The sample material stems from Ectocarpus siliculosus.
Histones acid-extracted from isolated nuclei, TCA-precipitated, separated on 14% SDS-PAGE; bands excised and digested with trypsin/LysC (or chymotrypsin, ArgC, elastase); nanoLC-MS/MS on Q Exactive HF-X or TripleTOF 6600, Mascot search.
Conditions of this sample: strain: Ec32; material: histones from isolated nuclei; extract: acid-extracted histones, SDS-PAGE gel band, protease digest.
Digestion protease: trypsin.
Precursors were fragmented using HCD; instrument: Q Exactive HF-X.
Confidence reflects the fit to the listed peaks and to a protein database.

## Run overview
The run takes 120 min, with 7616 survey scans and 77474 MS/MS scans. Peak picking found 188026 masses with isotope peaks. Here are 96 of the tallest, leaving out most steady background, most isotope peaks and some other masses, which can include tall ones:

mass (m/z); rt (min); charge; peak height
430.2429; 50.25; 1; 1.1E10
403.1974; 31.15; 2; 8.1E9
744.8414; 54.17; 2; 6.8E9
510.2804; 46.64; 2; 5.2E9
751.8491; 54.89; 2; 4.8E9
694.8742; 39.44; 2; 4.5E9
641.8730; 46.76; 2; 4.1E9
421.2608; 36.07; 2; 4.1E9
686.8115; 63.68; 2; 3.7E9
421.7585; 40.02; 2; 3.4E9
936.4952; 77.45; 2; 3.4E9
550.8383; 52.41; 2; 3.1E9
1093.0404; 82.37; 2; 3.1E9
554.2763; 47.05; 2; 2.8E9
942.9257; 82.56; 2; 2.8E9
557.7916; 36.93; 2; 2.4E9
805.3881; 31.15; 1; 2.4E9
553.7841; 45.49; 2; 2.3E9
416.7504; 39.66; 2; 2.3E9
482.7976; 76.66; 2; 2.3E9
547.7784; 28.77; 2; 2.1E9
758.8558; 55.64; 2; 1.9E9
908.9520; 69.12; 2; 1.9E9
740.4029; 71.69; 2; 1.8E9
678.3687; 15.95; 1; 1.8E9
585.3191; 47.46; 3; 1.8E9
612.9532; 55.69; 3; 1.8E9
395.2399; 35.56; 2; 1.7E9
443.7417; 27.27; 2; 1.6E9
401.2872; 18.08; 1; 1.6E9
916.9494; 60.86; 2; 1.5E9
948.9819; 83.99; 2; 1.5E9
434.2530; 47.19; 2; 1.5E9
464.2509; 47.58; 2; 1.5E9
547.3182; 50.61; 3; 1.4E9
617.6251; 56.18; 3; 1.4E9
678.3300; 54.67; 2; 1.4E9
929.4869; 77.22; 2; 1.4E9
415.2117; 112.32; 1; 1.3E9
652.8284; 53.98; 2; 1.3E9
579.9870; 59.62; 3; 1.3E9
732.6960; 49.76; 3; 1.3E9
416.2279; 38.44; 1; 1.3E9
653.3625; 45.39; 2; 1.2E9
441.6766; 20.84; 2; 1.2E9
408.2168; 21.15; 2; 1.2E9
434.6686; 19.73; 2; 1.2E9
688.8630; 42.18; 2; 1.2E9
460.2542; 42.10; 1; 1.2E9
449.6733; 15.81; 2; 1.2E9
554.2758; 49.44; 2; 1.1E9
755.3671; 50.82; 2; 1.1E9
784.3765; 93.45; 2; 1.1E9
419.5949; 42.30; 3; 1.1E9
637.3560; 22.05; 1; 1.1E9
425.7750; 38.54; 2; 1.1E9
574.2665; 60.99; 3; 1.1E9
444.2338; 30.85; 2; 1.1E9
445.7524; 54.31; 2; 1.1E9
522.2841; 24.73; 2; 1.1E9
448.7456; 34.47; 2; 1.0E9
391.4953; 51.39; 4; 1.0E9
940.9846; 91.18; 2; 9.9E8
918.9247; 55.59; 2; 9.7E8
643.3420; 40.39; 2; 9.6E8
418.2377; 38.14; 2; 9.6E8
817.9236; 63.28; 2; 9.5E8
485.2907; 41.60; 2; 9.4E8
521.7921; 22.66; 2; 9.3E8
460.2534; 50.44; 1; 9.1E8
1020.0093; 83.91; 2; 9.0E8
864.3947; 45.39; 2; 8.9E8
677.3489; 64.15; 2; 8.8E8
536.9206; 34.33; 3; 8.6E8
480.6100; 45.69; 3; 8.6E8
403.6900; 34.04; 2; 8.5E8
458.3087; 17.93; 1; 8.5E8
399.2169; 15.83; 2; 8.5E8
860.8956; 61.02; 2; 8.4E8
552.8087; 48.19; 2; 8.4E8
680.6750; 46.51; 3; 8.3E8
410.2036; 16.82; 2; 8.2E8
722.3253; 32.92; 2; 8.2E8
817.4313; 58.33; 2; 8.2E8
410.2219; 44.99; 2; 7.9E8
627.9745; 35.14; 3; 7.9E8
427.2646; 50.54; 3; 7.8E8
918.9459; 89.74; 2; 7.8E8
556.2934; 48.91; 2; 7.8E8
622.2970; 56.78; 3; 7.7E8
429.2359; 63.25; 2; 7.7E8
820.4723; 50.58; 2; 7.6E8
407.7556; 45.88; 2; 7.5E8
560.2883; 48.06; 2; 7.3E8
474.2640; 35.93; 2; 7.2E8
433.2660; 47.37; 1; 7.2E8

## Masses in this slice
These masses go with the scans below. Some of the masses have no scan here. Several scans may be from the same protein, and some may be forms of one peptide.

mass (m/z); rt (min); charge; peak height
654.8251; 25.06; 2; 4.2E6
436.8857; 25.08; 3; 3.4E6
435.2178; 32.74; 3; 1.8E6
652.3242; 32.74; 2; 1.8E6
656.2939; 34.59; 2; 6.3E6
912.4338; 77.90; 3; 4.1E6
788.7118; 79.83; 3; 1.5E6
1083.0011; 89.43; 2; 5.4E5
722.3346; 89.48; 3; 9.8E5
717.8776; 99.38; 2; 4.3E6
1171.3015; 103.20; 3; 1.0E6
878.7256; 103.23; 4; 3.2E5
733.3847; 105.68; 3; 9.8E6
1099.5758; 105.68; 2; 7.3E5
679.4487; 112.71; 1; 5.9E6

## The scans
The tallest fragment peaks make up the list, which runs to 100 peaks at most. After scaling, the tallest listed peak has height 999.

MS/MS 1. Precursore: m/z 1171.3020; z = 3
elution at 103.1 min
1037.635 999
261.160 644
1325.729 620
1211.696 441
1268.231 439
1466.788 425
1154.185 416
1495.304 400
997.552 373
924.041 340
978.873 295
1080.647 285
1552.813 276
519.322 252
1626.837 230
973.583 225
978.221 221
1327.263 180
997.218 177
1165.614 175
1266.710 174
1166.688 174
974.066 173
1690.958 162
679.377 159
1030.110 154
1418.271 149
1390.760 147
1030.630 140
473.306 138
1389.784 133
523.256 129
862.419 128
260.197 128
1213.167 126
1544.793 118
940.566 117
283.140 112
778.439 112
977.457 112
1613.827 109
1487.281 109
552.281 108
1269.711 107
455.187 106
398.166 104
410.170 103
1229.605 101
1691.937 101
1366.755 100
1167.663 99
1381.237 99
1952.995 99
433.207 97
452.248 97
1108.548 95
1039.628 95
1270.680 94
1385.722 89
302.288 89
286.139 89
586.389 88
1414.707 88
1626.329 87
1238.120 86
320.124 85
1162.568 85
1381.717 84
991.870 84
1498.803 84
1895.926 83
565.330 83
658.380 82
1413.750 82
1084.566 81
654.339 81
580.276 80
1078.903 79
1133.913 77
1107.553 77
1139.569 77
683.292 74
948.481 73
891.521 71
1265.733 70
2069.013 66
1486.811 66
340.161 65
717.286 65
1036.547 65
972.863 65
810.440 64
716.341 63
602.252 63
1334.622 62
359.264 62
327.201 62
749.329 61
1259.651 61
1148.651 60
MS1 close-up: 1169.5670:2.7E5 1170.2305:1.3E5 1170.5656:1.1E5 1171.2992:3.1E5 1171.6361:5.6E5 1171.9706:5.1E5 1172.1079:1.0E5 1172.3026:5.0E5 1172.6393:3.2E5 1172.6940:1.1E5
Call: LFFDGPGQDLDFTIVRPGGLTVEPPTGVINVIK - 99%
Peak annotations: 1037.64 -> y10; 261.16 -> b2; 1325.73 -> y25²⁺; 1211.70 -> y23²⁺; 1268.23 -> y24²⁺; 1466.79 -> y28²⁺; 1154.19 -> y22²⁺; 1495.30 -> y29²⁺; 924.04 -> y18²⁺; 1080.65 -> y21²⁺; 1552.81 -> y30²⁺; 519.32 -> y10²⁺; 1626.84 -> b31²⁺; 973.58 -> y19²⁺; 1165.61 -> precursor-NH3³⁺; 1166.69 -> y11; 1690.96 -> y17; 1030.11 -> y20²⁺; 1418.27 -> y27²⁺; 473.31 -> y4; 1389.78 -> y26²⁺; 523.26 -> b4; 862.42 -> b8; 260.20 -> y2; 940.57 -> y9; 283.14 -> internal PGQ; 552.28 -> a5; 398.17 -> internal PGQD; 410.17 -> internal FFD; 1229.61 -> b23-NH3²⁺; 1381.24 -> y26-NH3²⁺; 452.25 -> internal PPTGV; 1385.72 -> b26²⁺; 586.39 -> y5; 1238.12 -> b23²⁺; 320.12 -> internal FDG; 565.33 -> internal PPTGVI; 580.28 -> b5; 1265.73 -> y12; 1486.81 -> y29-NH3²⁺; 340.16 -> internal GPGQ; 716.34 -> b7-H2O; 1334.62 -> b12-H2O; 359.26 -> y3; 327.20 -> internal VIN; 1148.65 -> y11-H2O

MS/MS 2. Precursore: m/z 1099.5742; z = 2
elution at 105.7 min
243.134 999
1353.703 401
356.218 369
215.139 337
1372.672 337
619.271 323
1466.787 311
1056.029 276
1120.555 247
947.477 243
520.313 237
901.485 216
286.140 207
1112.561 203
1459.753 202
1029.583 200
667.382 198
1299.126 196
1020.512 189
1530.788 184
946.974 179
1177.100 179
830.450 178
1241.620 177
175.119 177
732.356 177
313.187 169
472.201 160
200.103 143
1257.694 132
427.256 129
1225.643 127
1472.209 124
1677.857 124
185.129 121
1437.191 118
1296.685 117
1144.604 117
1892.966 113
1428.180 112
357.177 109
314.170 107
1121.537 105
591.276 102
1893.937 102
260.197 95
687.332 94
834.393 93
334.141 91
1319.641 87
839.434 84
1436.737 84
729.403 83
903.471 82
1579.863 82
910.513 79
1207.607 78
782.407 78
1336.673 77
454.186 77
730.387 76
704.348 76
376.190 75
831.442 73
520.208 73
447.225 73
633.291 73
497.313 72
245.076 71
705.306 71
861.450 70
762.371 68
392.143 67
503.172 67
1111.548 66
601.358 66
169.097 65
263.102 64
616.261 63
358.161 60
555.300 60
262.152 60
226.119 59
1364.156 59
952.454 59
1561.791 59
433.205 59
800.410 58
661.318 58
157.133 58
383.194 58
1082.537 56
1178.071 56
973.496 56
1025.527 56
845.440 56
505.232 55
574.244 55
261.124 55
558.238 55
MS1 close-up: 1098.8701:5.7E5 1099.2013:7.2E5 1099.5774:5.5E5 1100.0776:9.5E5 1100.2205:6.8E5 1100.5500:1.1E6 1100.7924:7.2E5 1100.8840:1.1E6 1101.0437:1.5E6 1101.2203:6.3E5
Call: ADVADFILGAISDKDFPYLK - 99%
Peak annotations: 1353.70 -> y12; 619.27 -> b6; 1466.79 -> y13; 520.31 -> y4; 286.14 -> b3; 1112.56 -> y9; 667.38 -> y5; 732.36 -> b7; 472.20 -> b5; 1225.64 -> y10; 1296.69 -> y11; 357.18 -> b4; 591.28 -> a6; 260.20 -> y2; 334.14 -> internal ADF; 1579.86 -> y14; 782.41 -> y6; 1336.67 -> y12-NH3; 447.23 -> internal ADFI; 433.21 -> internal VADF; 973.50 -> b10; 1025.53 -> y8; 845.44 -> b8
Probable co-eluting peptide: LELAQFDELEAFSQFASDLDKATQNQLAR (3+), giving 175.12 -> y1; 243.13 -> b2; 356.22 -> b3; 427.26 -> b4; 729.40 -> y6; 830.45 -> y7; 901.49 -> y8; 1029.58 -> y9; 1144.60 -> y10; 1257.69 -> y11; 1459.75 -> y13; 1530.79 -> y14; 1677.86 -> y15

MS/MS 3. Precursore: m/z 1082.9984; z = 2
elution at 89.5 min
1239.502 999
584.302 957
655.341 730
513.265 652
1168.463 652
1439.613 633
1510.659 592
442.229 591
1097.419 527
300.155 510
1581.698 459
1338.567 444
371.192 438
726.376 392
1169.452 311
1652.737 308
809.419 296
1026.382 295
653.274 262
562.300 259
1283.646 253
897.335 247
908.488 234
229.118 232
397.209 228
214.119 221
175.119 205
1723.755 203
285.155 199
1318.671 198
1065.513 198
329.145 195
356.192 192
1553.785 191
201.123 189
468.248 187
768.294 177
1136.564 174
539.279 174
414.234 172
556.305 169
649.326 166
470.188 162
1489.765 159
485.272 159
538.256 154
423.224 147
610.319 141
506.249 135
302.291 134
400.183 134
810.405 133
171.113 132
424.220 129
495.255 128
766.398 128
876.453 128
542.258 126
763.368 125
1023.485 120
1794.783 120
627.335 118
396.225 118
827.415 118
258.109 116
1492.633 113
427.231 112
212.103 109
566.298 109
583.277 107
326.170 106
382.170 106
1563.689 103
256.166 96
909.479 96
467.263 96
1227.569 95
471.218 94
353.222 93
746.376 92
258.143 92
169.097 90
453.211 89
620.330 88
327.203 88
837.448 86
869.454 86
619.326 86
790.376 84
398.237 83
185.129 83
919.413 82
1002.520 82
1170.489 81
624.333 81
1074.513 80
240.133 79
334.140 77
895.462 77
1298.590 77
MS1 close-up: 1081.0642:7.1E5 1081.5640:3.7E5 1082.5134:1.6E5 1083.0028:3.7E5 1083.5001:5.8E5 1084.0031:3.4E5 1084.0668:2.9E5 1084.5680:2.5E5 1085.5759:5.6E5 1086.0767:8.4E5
Call: DLAAAAAAATVAAAEEDDDFEK - 99%
Peak annotations: 1239.50 -> y11; 584.30 -> b7; 655.34 -> b8; 513.27 -> b6; 1168.46 -> y10; 1439.61 -> y13; 1510.66 -> y14; 442.23 -> b5; 1097.42 -> y9; 300.16 -> b3; 1581.70 -> y15; 1338.57 -> y12; 371.19 -> b4; 726.38 -> b9; 1652.74 -> y16; 809.42 -> b10-H2O; 1026.38 -> y8; 653.27 -> y5; 897.34 -> y7; 908.49 -> b11-H2O; 229.12 -> b2; 214.12 -> internal AAA; 1723.76 -> y17; 285.16 -> internal AAAA; 201.12 -> a2; 768.29 -> y6; 414.23 -> a5; 556.31 -> a7; 485.27 -> a6; 538.26 -> y4; 423.22 -> y3; 171.11 -> internal VA; 424.22 -> b5-H2O; 495.26 -> b6-H2O; 1794.78 -> y18; 827.42 -> b10; 1492.63 -> y14-H2O; 566.30 -> b7-H2O; 1563.69 -> y15-H2O; 256.17 -> internal LAA; 258.14 -> y2-H2O; 327.20 -> internal LAAA; 185.13 -> internal LA

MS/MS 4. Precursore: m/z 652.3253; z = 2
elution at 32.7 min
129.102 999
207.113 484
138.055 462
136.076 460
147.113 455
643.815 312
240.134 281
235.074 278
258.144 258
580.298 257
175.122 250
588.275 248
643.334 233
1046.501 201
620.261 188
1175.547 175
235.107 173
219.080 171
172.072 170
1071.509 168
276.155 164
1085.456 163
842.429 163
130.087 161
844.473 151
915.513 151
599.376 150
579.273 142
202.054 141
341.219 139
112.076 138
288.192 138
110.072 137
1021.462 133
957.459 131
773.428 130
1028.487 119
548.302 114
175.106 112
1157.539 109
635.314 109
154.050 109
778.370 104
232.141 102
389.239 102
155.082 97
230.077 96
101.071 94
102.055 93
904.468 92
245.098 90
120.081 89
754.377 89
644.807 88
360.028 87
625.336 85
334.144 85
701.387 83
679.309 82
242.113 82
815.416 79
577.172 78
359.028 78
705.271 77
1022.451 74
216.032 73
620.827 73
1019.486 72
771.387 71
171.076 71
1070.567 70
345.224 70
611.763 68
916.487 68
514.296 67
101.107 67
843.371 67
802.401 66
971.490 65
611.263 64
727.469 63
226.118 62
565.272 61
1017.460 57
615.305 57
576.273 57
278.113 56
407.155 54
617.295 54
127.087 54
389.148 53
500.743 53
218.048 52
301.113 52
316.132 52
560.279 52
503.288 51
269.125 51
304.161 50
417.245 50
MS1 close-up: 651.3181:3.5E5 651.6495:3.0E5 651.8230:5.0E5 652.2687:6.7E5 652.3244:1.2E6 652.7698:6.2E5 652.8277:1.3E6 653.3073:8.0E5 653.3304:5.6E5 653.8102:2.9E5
Call: SGPM(ox)AANNTVLGR - 90%
Peak annotations: 643.82 -> precursor-NH3²⁺; 580.30 -> y11²⁺; 175.12 -> y1; 844.47 -> y8; 915.51 -> y9; 773.43 -> y7; 548.30 -> y11-CH4SO²⁺; 232.14 -> y2; 242.11 -> b3; 345.22 -> y3; 389.15 -> b4

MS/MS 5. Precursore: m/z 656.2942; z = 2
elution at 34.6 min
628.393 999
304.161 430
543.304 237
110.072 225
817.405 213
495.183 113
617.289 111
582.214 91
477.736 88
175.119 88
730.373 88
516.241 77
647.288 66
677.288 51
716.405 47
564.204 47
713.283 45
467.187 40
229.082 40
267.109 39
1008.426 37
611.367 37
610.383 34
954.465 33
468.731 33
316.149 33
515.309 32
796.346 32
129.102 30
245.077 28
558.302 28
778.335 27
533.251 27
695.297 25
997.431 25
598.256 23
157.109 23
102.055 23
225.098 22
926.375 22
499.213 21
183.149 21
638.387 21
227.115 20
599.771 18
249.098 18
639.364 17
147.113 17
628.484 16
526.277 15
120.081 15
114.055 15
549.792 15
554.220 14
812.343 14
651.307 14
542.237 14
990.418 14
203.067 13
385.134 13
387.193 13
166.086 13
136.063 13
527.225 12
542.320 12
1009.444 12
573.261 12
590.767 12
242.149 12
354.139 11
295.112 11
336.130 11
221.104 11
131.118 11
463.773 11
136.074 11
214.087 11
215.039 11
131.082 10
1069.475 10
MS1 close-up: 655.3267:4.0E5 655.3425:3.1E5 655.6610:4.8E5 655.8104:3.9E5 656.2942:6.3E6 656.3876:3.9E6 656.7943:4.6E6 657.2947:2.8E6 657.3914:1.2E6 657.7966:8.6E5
Call: (ac)-ADEHSITPDER - 99%
Peak annotations: 304.16 -> y2; 110.07 -> immonium H; 817.41 -> y7; 495.18 -> b4; 617.29 -> y5; 582.21 -> b5; 477.74 -> y8²⁺; 175.12 -> y1; 730.37 -> y6; 516.24 -> y4; 647.29 -> precursor-H2O²⁺; 677.29 -> b6-H2O; 564.20 -> b5-H2O; 467.19 -> a4; 229.08 -> b2; 267.11 -> internal EH; 1008.43 -> b9; 954.47 -> y8; 468.73 -> y8-H2O²⁺; 796.35 -> b7; 245.08 -> internal DE; 778.34 -> b7-H2O; 533.25 -> y9-H2O²⁺; 695.30 -> b6; 157.11 -> y1-H2O; 102.06 -> immonium E; 225.10 -> internal HS; 499.21 -> y4-NH3; 599.77 -> y10²⁺; 249.10 -> internal EH-H2O; 114.06 -> b1; 554.22 -> a5; 990.42 -> b9-H2O; 590.77 -> y10-H2O²⁺; 354.14 -> internal EHS; 336.13 -> internal EHS-H2O
Probable co-eluting peptide: SDIANVDAGNEHA (2+), giving 203.07 -> b2; 227.12 -> y2; 316.15 -> b3; 598.26 -> y6; 713.28 -> y7; 997.43 -> y10

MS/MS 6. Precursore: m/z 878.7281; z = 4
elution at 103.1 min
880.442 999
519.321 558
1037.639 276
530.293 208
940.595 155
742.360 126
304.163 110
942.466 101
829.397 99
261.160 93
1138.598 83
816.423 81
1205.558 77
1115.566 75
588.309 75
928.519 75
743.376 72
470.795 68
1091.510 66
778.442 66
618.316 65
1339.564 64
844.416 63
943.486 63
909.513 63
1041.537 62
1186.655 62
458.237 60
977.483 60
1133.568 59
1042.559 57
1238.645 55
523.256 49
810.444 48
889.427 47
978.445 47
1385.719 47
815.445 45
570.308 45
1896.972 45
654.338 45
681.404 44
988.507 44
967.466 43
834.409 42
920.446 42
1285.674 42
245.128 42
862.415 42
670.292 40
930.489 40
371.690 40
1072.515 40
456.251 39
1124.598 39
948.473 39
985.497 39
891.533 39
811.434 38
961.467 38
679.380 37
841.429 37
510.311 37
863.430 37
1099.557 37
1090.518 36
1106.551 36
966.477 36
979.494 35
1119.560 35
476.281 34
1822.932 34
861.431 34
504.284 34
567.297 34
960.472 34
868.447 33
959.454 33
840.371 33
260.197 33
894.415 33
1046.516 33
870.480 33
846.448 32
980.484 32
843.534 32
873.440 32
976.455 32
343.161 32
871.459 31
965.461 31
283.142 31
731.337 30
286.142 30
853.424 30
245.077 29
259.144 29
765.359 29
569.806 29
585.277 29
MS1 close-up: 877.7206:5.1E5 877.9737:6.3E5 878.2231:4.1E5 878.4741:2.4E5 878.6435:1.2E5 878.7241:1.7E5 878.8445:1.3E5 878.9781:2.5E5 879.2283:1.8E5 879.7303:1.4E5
The same neutral mass as scan 1, in a different charge state and at about the same time. Shared peaks include scan 1's b2, b4, b8, b26²⁺, y2, y10 and y10²⁺.
Call: LFFDGPGQDLDFTIVRPGGLTVEPPTGVINVIK - 90%
Peak annotations: 519.32 -> y10²⁺; 1037.64 -> y10; 940.60 -> y9; 261.16 -> b2; 1205.56 -> b11; 1115.57 -> b21-NH3²⁺; 470.80 -> y9²⁺; 844.42 -> b8-H2O; 523.26 -> b4; 1385.72 -> b26²⁺; 988.51 -> b18²⁺; 862.42 -> b8; 1072.52 -> b10-H2O; 510.31 -> y10-H2O²⁺; 1090.52 -> b10; 979.49 -> b18-H2O²⁺; 260.20 -> y2; 843.53 -> y8; 283.14 -> internal PGQ

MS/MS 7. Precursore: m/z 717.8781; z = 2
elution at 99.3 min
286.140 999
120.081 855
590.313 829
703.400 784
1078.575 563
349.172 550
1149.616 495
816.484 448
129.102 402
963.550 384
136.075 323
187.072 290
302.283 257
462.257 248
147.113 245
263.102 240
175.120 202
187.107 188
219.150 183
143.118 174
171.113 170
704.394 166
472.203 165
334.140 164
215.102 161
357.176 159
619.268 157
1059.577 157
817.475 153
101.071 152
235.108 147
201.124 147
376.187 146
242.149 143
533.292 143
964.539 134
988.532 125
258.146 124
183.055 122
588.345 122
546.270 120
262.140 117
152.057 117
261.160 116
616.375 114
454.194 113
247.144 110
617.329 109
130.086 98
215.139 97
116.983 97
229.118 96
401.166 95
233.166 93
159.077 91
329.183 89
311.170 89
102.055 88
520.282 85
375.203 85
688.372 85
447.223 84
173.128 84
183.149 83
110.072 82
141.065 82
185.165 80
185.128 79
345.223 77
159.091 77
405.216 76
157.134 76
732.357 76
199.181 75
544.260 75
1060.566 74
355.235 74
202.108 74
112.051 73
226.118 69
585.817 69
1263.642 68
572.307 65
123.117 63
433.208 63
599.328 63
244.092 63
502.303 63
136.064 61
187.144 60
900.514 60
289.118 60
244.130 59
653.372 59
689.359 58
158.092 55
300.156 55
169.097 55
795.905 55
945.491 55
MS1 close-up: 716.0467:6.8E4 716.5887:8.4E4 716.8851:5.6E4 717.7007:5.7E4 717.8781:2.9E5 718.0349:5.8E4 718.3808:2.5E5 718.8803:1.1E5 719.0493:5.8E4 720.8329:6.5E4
Compared with scan 2, this peptide measures about 763.39 Da lighter. Shared peaks include scan 2's b3, b4, b5, b6 and b7. Shifted by that mass: scan 2's y8 to 262.14 (y2 here), y9 to 349.17 (y3 here), y10 to 462.26 (y4 here), y11 to 533.29 (y5 here), y12 to 590.31 (y6 here).
Call: ADVADFILGAISDK - 99%
Peak annotations: 286.14 -> b3; 120.08 -> immonium F; 590.31 -> y6; 703.40 -> y7; 1078.58 -> y10; 349.17 -> y3; 1149.62 -> y11; 816.48 -> y8; 129.10 -> y1-H2O; 963.55 -> y9; 187.07 -> b2; 462.26 -> y4; 147.11 -> y1; 263.10 -> internal DF; 187.11 -> internal DV-CO; 143.12 -> internal VA-CO; 171.11 -> internal VA; 472.20 -> b5; 334.14 -> internal ADF; 215.10 -> internal DV; 357.18 -> b4; 619.27 -> b6; 235.11 -> internal DF-CO; 201.12 -> internal IS; 376.19 -> internal DFI; 242.15 -> internal LGA; 533.29 -> y5; 258.15 -> a3; 262.14 -> y2; 261.16 -> internal FI; 454.19 -> b5-H2O; 130.09 -> y1-NH3; 401.17 -> internal DVAD; 233.17 -> internal FI-CO; 159.08 -> a2; 329.18 -> a4; 447.22 -> internal ADFI; 173.13 -> internal IS-CO; 185.13 -> internal AI; 157.13 -> internal AI-CO; 732.36 -> b7; 1060.57 -> y10-H2O; 355.24 -> internal ILGA; 572.31 -> y6-H2O; 433.21 -> internal VADF; 244.13 -> y2-H2O

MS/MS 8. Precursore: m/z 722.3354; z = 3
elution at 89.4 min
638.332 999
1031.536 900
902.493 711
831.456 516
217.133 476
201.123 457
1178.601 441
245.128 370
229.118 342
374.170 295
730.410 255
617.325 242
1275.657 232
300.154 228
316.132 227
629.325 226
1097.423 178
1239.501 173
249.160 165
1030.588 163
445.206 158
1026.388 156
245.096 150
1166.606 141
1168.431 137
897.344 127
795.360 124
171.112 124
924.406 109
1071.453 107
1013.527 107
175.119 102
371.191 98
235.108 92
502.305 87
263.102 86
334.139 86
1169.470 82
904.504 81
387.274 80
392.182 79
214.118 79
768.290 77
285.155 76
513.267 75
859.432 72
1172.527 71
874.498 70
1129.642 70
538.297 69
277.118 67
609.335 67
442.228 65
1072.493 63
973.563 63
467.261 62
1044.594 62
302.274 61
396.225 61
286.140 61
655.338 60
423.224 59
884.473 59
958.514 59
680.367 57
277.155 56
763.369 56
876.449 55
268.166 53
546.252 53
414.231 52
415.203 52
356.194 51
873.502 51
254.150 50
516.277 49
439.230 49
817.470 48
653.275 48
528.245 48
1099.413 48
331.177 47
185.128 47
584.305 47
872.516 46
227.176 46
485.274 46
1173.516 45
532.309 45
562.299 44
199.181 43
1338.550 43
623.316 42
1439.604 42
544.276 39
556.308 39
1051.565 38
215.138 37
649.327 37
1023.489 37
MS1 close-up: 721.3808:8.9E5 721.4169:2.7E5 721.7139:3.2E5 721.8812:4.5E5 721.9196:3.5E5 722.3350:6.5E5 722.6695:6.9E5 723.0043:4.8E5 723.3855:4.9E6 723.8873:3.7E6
The same neutral mass as scan 3, in a different charge state and at about the same time. Shared peaks include that scan's y3, y5, y7, y8, y9, y11, y12 and y13.
Call: DLAAAAAAATVAAAEEDDDFEK - 99%
Peak annotations: 201.12 -> a2; 229.12 -> b2; 300.15 -> b3; 1097.42 -> y9; 1239.50 -> y11; 1026.39 -> y8; 897.34 -> y7; 924.41 -> y19-H2O²⁺; 371.19 -> b4; 513.27 -> b6; 442.23 -> b5; 655.34 -> b8; 423.22 -> y3; 653.28 -> y5; 584.31 -> b7; 485.27 -> a6; 1338.55 -> y12; 1439.60 -> y13; 556.31 -> a7
Probable co-eluting peptide: AVVGSSLGNVFLM(ox)LNSPNFGK (3+), giving 171.11 -> b2; 414.23 -> b5; 562.30 -> y5; 649.33 -> y6; 763.37 -> y7; 876.45 -> y8; 1023.49 -> y9

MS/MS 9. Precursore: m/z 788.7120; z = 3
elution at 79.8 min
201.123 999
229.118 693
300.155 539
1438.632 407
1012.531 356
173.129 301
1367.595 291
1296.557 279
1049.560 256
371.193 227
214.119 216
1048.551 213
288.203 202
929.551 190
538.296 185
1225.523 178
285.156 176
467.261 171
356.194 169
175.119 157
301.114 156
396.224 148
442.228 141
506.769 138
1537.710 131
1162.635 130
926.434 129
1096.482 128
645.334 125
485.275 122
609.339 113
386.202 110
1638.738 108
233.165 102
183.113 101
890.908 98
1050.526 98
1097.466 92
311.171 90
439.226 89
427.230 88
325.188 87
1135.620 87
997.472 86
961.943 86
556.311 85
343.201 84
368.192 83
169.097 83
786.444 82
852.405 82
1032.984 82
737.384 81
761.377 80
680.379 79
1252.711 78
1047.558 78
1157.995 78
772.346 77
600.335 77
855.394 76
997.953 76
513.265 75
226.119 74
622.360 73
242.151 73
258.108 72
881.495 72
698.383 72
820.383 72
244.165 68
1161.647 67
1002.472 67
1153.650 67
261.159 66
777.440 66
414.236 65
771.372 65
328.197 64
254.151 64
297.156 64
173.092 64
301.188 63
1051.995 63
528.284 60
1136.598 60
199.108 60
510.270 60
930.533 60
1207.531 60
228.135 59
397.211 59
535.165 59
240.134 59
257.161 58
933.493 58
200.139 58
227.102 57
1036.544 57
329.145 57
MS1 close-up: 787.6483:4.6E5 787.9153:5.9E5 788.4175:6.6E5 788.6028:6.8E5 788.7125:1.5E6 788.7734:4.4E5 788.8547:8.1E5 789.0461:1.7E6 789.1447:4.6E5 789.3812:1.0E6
Compared with scan 8, the neutral mass is about 199.13 Da heavier. Shared peaks include that scan's b2, b3, b4, b5 and b6. Moved by the same mass: scan 8's y3 to 622.36 (y5 here), y5 to 852.41 (y7 here), y7 to 1096.48 (y9 here), y8 to 1225.52 (y10 here), y9 to 1296.56 (y11 here).
Call: DLAAAAAAATVAAAEEDDDFEKAK - 99%
Peak annotations: 201.12 -> a2; 229.12 -> b2; 300.16 -> b3; 1438.63 -> y13; 1367.60 -> y12; 1296.56 -> y11; 371.19 -> b4; 214.12 -> internal AAA; 1225.52 -> y10; 285.16 -> internal AAAA; 442.23 -> b5; 1537.71 -> y14; 926.43 -> y18²⁺; 1096.48 -> y9; 485.28 -> a6; 1638.74 -> y15; 890.91 -> y17²⁺; 997.47 -> y20²⁺; 961.94 -> y19²⁺; 852.41 -> y7; 1032.98 -> y21²⁺; 737.38 -> y6; 855.39 -> y16²⁺; 513.27 -> b6; 622.36 -> y5; 242.15 -> internal VAA; 414.24 -> a5; 200.14 -> y2-H2O

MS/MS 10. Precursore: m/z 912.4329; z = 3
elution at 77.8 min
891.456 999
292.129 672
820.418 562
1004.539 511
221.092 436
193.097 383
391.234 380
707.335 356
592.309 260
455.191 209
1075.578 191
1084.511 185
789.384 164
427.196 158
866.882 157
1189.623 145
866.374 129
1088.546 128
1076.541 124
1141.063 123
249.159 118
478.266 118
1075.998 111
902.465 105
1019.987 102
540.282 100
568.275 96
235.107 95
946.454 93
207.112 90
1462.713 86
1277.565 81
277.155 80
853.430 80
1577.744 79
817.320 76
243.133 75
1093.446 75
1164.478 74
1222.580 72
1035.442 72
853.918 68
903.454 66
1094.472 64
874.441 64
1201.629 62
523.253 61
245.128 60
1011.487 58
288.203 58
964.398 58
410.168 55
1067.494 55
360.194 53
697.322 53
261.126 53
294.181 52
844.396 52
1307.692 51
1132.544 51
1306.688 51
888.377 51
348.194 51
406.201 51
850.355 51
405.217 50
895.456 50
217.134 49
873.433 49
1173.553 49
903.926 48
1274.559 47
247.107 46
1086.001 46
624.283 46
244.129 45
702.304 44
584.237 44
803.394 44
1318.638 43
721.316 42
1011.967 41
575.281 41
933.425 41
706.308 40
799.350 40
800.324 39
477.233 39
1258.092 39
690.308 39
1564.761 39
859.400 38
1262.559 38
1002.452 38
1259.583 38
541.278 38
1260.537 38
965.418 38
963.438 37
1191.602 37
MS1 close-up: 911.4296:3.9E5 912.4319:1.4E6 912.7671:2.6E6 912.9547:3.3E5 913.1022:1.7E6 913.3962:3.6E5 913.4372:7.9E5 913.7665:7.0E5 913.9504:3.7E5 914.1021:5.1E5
Call: GYAYIEFADKDGSENALALDNSPFK - 99%
Peak annotations: 891.46 -> y8; 292.13 -> b3; 820.42 -> y7; 1004.54 -> y9; 221.09 -> b2; 193.10 -> a2; 391.23 -> y3; 707.34 -> y6; 592.31 -> y5; 455.19 -> b4; 1075.58 -> y10; 1084.51 -> y20²⁺; 789.38 -> y15²⁺; 427.20 -> a4; 866.88 -> b16²⁺ M+1; 1189.62 -> y11; 866.37 -> b16²⁺; 1141.06 -> y21²⁺; 478.27 -> y4; 1076.00 -> y20-NH3²⁺; 1019.99 -> y19²⁺; 540.28 -> a5; 568.28 -> b5; 235.11 -> internal YA; 946.45 -> y18²⁺; 207.11 -> internal YA-CO; 1462.71 -> y14; 277.16 -> y2-NH3; 853.43 -> y16²⁺; 1577.74 -> y15; 243.13 -> internal IE; 1222.58 -> y22²⁺; 245.13 -> internal PF; 697.32 -> b6; 294.18 -> y2; 844.40 -> b7; 1132.54 -> y21-NH3²⁺; 348.19 -> internal AYI; 217.13 -> internal PF-CO; 244.13 -> internal DK; 803.39 -> y7-NH3; 575.28 -> y5-NH3; 477.23 -> internal AYIE; 1258.09 -> y23²⁺; 690.31 -> y6-NH3

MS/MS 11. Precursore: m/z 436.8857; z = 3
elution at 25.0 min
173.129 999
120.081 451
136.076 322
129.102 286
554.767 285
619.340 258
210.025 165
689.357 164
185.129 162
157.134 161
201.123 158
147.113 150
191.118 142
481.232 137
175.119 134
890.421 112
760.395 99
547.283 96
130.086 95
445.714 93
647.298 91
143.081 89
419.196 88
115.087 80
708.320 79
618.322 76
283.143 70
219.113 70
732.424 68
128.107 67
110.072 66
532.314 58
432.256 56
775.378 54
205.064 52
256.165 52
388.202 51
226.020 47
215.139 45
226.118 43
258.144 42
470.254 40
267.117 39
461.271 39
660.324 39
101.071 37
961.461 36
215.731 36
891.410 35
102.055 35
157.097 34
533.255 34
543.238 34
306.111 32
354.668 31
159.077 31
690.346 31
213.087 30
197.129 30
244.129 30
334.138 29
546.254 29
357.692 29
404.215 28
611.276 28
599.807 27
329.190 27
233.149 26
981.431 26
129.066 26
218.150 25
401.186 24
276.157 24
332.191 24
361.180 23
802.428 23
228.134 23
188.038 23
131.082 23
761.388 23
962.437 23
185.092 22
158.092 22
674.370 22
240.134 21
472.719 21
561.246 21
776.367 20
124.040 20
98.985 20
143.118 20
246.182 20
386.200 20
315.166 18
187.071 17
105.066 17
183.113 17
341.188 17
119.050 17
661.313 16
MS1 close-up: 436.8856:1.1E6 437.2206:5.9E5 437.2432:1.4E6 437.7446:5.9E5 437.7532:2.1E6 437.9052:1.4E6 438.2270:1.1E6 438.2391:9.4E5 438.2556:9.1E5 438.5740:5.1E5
Call: SIFADKNEQEK - 99%
Peak annotations: 173.13 -> a2; 120.08 -> immonium F; 129.10 -> y1-H2O; 554.77 -> y9²⁺; 201.12 -> b2; 147.11 -> y1; 481.23 -> y8²⁺; 890.42 -> y7; 130.09 -> y1-NH3; 445.71 -> y7²⁺; 647.30 -> y5; 388.20 -> y6²⁺; 258.14 -> y2-H2O; 101.07 -> immonium Q; 961.46 -> y8; 102.06 -> immonium E; 533.26 -> y4; 334.14 -> internal FAD; 546.25 -> y9-NH3²⁺; 404.22 -> y3; 276.16 -> y2; 472.72 -> y8-NH3²⁺; 386.20 -> y3-H2O; 315.17 -> internal ADK; 183.11 -> b2-H2O

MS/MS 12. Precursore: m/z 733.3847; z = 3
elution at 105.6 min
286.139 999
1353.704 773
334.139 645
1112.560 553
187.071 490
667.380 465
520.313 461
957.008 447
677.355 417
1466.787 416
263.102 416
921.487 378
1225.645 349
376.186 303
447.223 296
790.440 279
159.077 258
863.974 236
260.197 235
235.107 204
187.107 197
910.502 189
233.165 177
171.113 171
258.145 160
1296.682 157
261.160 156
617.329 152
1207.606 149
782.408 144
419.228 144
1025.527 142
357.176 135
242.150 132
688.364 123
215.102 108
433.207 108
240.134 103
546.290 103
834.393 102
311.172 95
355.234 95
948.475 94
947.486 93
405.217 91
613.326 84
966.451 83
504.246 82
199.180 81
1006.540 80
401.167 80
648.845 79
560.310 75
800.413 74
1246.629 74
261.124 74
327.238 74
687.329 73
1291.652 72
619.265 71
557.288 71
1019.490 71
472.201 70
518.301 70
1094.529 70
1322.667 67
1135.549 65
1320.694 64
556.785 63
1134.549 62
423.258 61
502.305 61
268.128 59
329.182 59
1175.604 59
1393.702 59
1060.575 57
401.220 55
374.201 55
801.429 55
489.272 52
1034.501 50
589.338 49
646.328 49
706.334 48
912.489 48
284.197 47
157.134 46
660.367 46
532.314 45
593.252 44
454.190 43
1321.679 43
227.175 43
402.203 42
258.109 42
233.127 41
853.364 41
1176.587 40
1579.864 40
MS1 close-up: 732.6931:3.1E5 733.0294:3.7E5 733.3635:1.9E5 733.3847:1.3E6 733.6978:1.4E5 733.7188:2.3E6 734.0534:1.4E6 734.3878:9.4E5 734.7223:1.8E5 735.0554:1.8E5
The same neutral mass as scan 2, at another charge and at about the same time. The peaks in common include that scan's y6, y8, y9, y10, y11, y12, y13 and y14.
Call: ADVADFILGAISDKDFPYLK - 99%
Peak annotations: 286.14 -> b3; 1353.70 -> y12; 334.14 -> internal ADF; 1112.56 -> y9; 187.07 -> b2; 667.38 -> y5; 520.31 -> y4; 957.01 -> y17²⁺; 677.36 -> y12²⁺; 1466.79 -> y13; 263.10 -> internal DF; 921.49 -> y16²⁺; 1225.65 -> y10; 376.19 -> internal DFI; 447.22 -> internal ADFI; 790.44 -> y14²⁺; 159.08 -> a2; 863.97 -> y15²⁺; 260.20 -> y2; 235.11 -> internal DF-CO; 187.11 -> internal DV-CO; 910.50 -> y7; 233.17 -> internal FI-CO; 171.11 -> internal VA; 258.15 -> a3; 1296.68 -> y11; 261.16 -> internal FI; 782.41 -> y6; 1025.53 -> y8; 357.18 -> b4; 242.15 -> internal LGA; 215.10 -> internal DV; 433.21 -> internal VADF; 355.23 -> internal ILGA; 613.33 -> y10²⁺; 199.18 -> internal IL-CO; 1006.54 -> y18²⁺; 401.17 -> internal DVAD; 648.85 -> y11²⁺; 261.12 -> internal PY; 619.27 -> b6; 557.29 -> y9²⁺ M+1; 472.20 -> b5; 556.79 -> y9²⁺; 423.26 -> y3; 502.31 -> y4-H2O; 268.13 -> b3-H2O; 329.18 -> a4; 489.27 -> internal DFIL; 912.49 -> y16-H2O²⁺; 284.20 -> internal ILG; 454.19 -> b5-H2O; 227.18 -> internal IL; 233.13 -> internal PY-CO; 1579.86 -> y14

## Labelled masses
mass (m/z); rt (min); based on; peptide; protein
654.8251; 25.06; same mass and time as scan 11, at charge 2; SIFADKNEQEK; Flavine reductase (D7FYW5)
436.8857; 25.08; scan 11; SIFADKNEQEK; Flavine reductase (D7FYW5)
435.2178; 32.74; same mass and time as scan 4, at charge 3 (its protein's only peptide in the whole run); SGPM(ox)AANNTVLGR; RING-type E3 ubiquitin transferase (D8LU34) (rests on one peptide)
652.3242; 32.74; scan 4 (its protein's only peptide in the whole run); SGPM(ox)AANNTVLGR; RING-type E3 ubiquitin transferase (D8LU34) (rests on one peptide)
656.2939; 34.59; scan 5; (ac)-ADEHSITPDER; Similar to Polyadenylate-binding protein 2 (Poly(A)-binding protein 2) (Poly(A)-binding protein II) (PABII) (Polyadenylate-binding nuclear protein 1) (Nuclear poly(A)-binding protein 1) (D7FLM6)
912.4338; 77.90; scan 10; GYAYIEFADKDGSENALALDNSPFK; Similar to Polyadenylate-binding protein 2 (Poly(A)-binding protein 2) (Poly(A)-binding protein II) (PABII) (Polyadenylate-binding nuclear protein 1) (Nuclear poly(A)-binding protein 1) (D7FLM6)
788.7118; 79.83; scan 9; DLAAAAAAATVAAAEEDDDFEKAK; Similar to Polyadenylate-binding protein 2 (Poly(A)-binding protein 2) (Poly(A)-binding protein II) (PABII) (Polyadenylate-binding nuclear protein 1) (Nuclear poly(A)-binding protein 1) (D7FLM6)
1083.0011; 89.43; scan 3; DLAAAAAAATVAAAEEDDDFEK; Similar to Polyadenylate-binding protein 2 (Poly(A)-binding protein 2) (Poly(A)-binding protein II) (PABII) (Polyadenylate-binding nuclear protein 1) (Nuclear poly(A)-binding protein 1) (D7FLM6)
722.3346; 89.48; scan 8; DLAAAAAAATVAAAEEDDDFEK; Similar to Polyadenylate-binding protein 2 (Poly(A)-binding protein 2) (Poly(A)-binding protein II) (PABII) (Polyadenylate-binding nuclear protein 1) (Nuclear poly(A)-binding protein 1) (D7FLM6)
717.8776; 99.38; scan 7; ADVADFILGAISDK; Flavine reductase (D7FYW5)
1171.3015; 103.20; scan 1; LFFDGPGQDLDFTIVRPGGLTVEPPTGVINVIK; Flavine reductase (D7FYW5)
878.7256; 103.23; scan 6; LFFDGPGQDLDFTIVRPGGLTVEPPTGVINVIK; Flavine reductase (D7FYW5)
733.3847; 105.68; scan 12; ADVADFILGAISDKDFPYLK; Flavine reductase (D7FYW5)
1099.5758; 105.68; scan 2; ADVADFILGAISDKDFPYLK; Flavine reductase (D7FYW5)
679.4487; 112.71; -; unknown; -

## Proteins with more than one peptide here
- Scans 1, 2, 6, 7, 11 and 12: 4 peptides of Flavine reductase (Esi_0035_0117, D7FYW5). These scans cover residues 186-229 and 238-257 of its 284 residues.
- Scans 3, 5, 8, 9 and 10: 4 peptides of Similar to Polyadenylate-binding protein 2 (Poly(A)-binding protein 2) (Poly(A)-binding protein II) (PABII) (Polyadenylate-binding nuclear protein 1) (Nuclear poly(A)-binding protein 1) (Esi_0016_0160, D7FLM6). These scans cover residues 2-12, 44-67 and 165-189 of its 265 residues.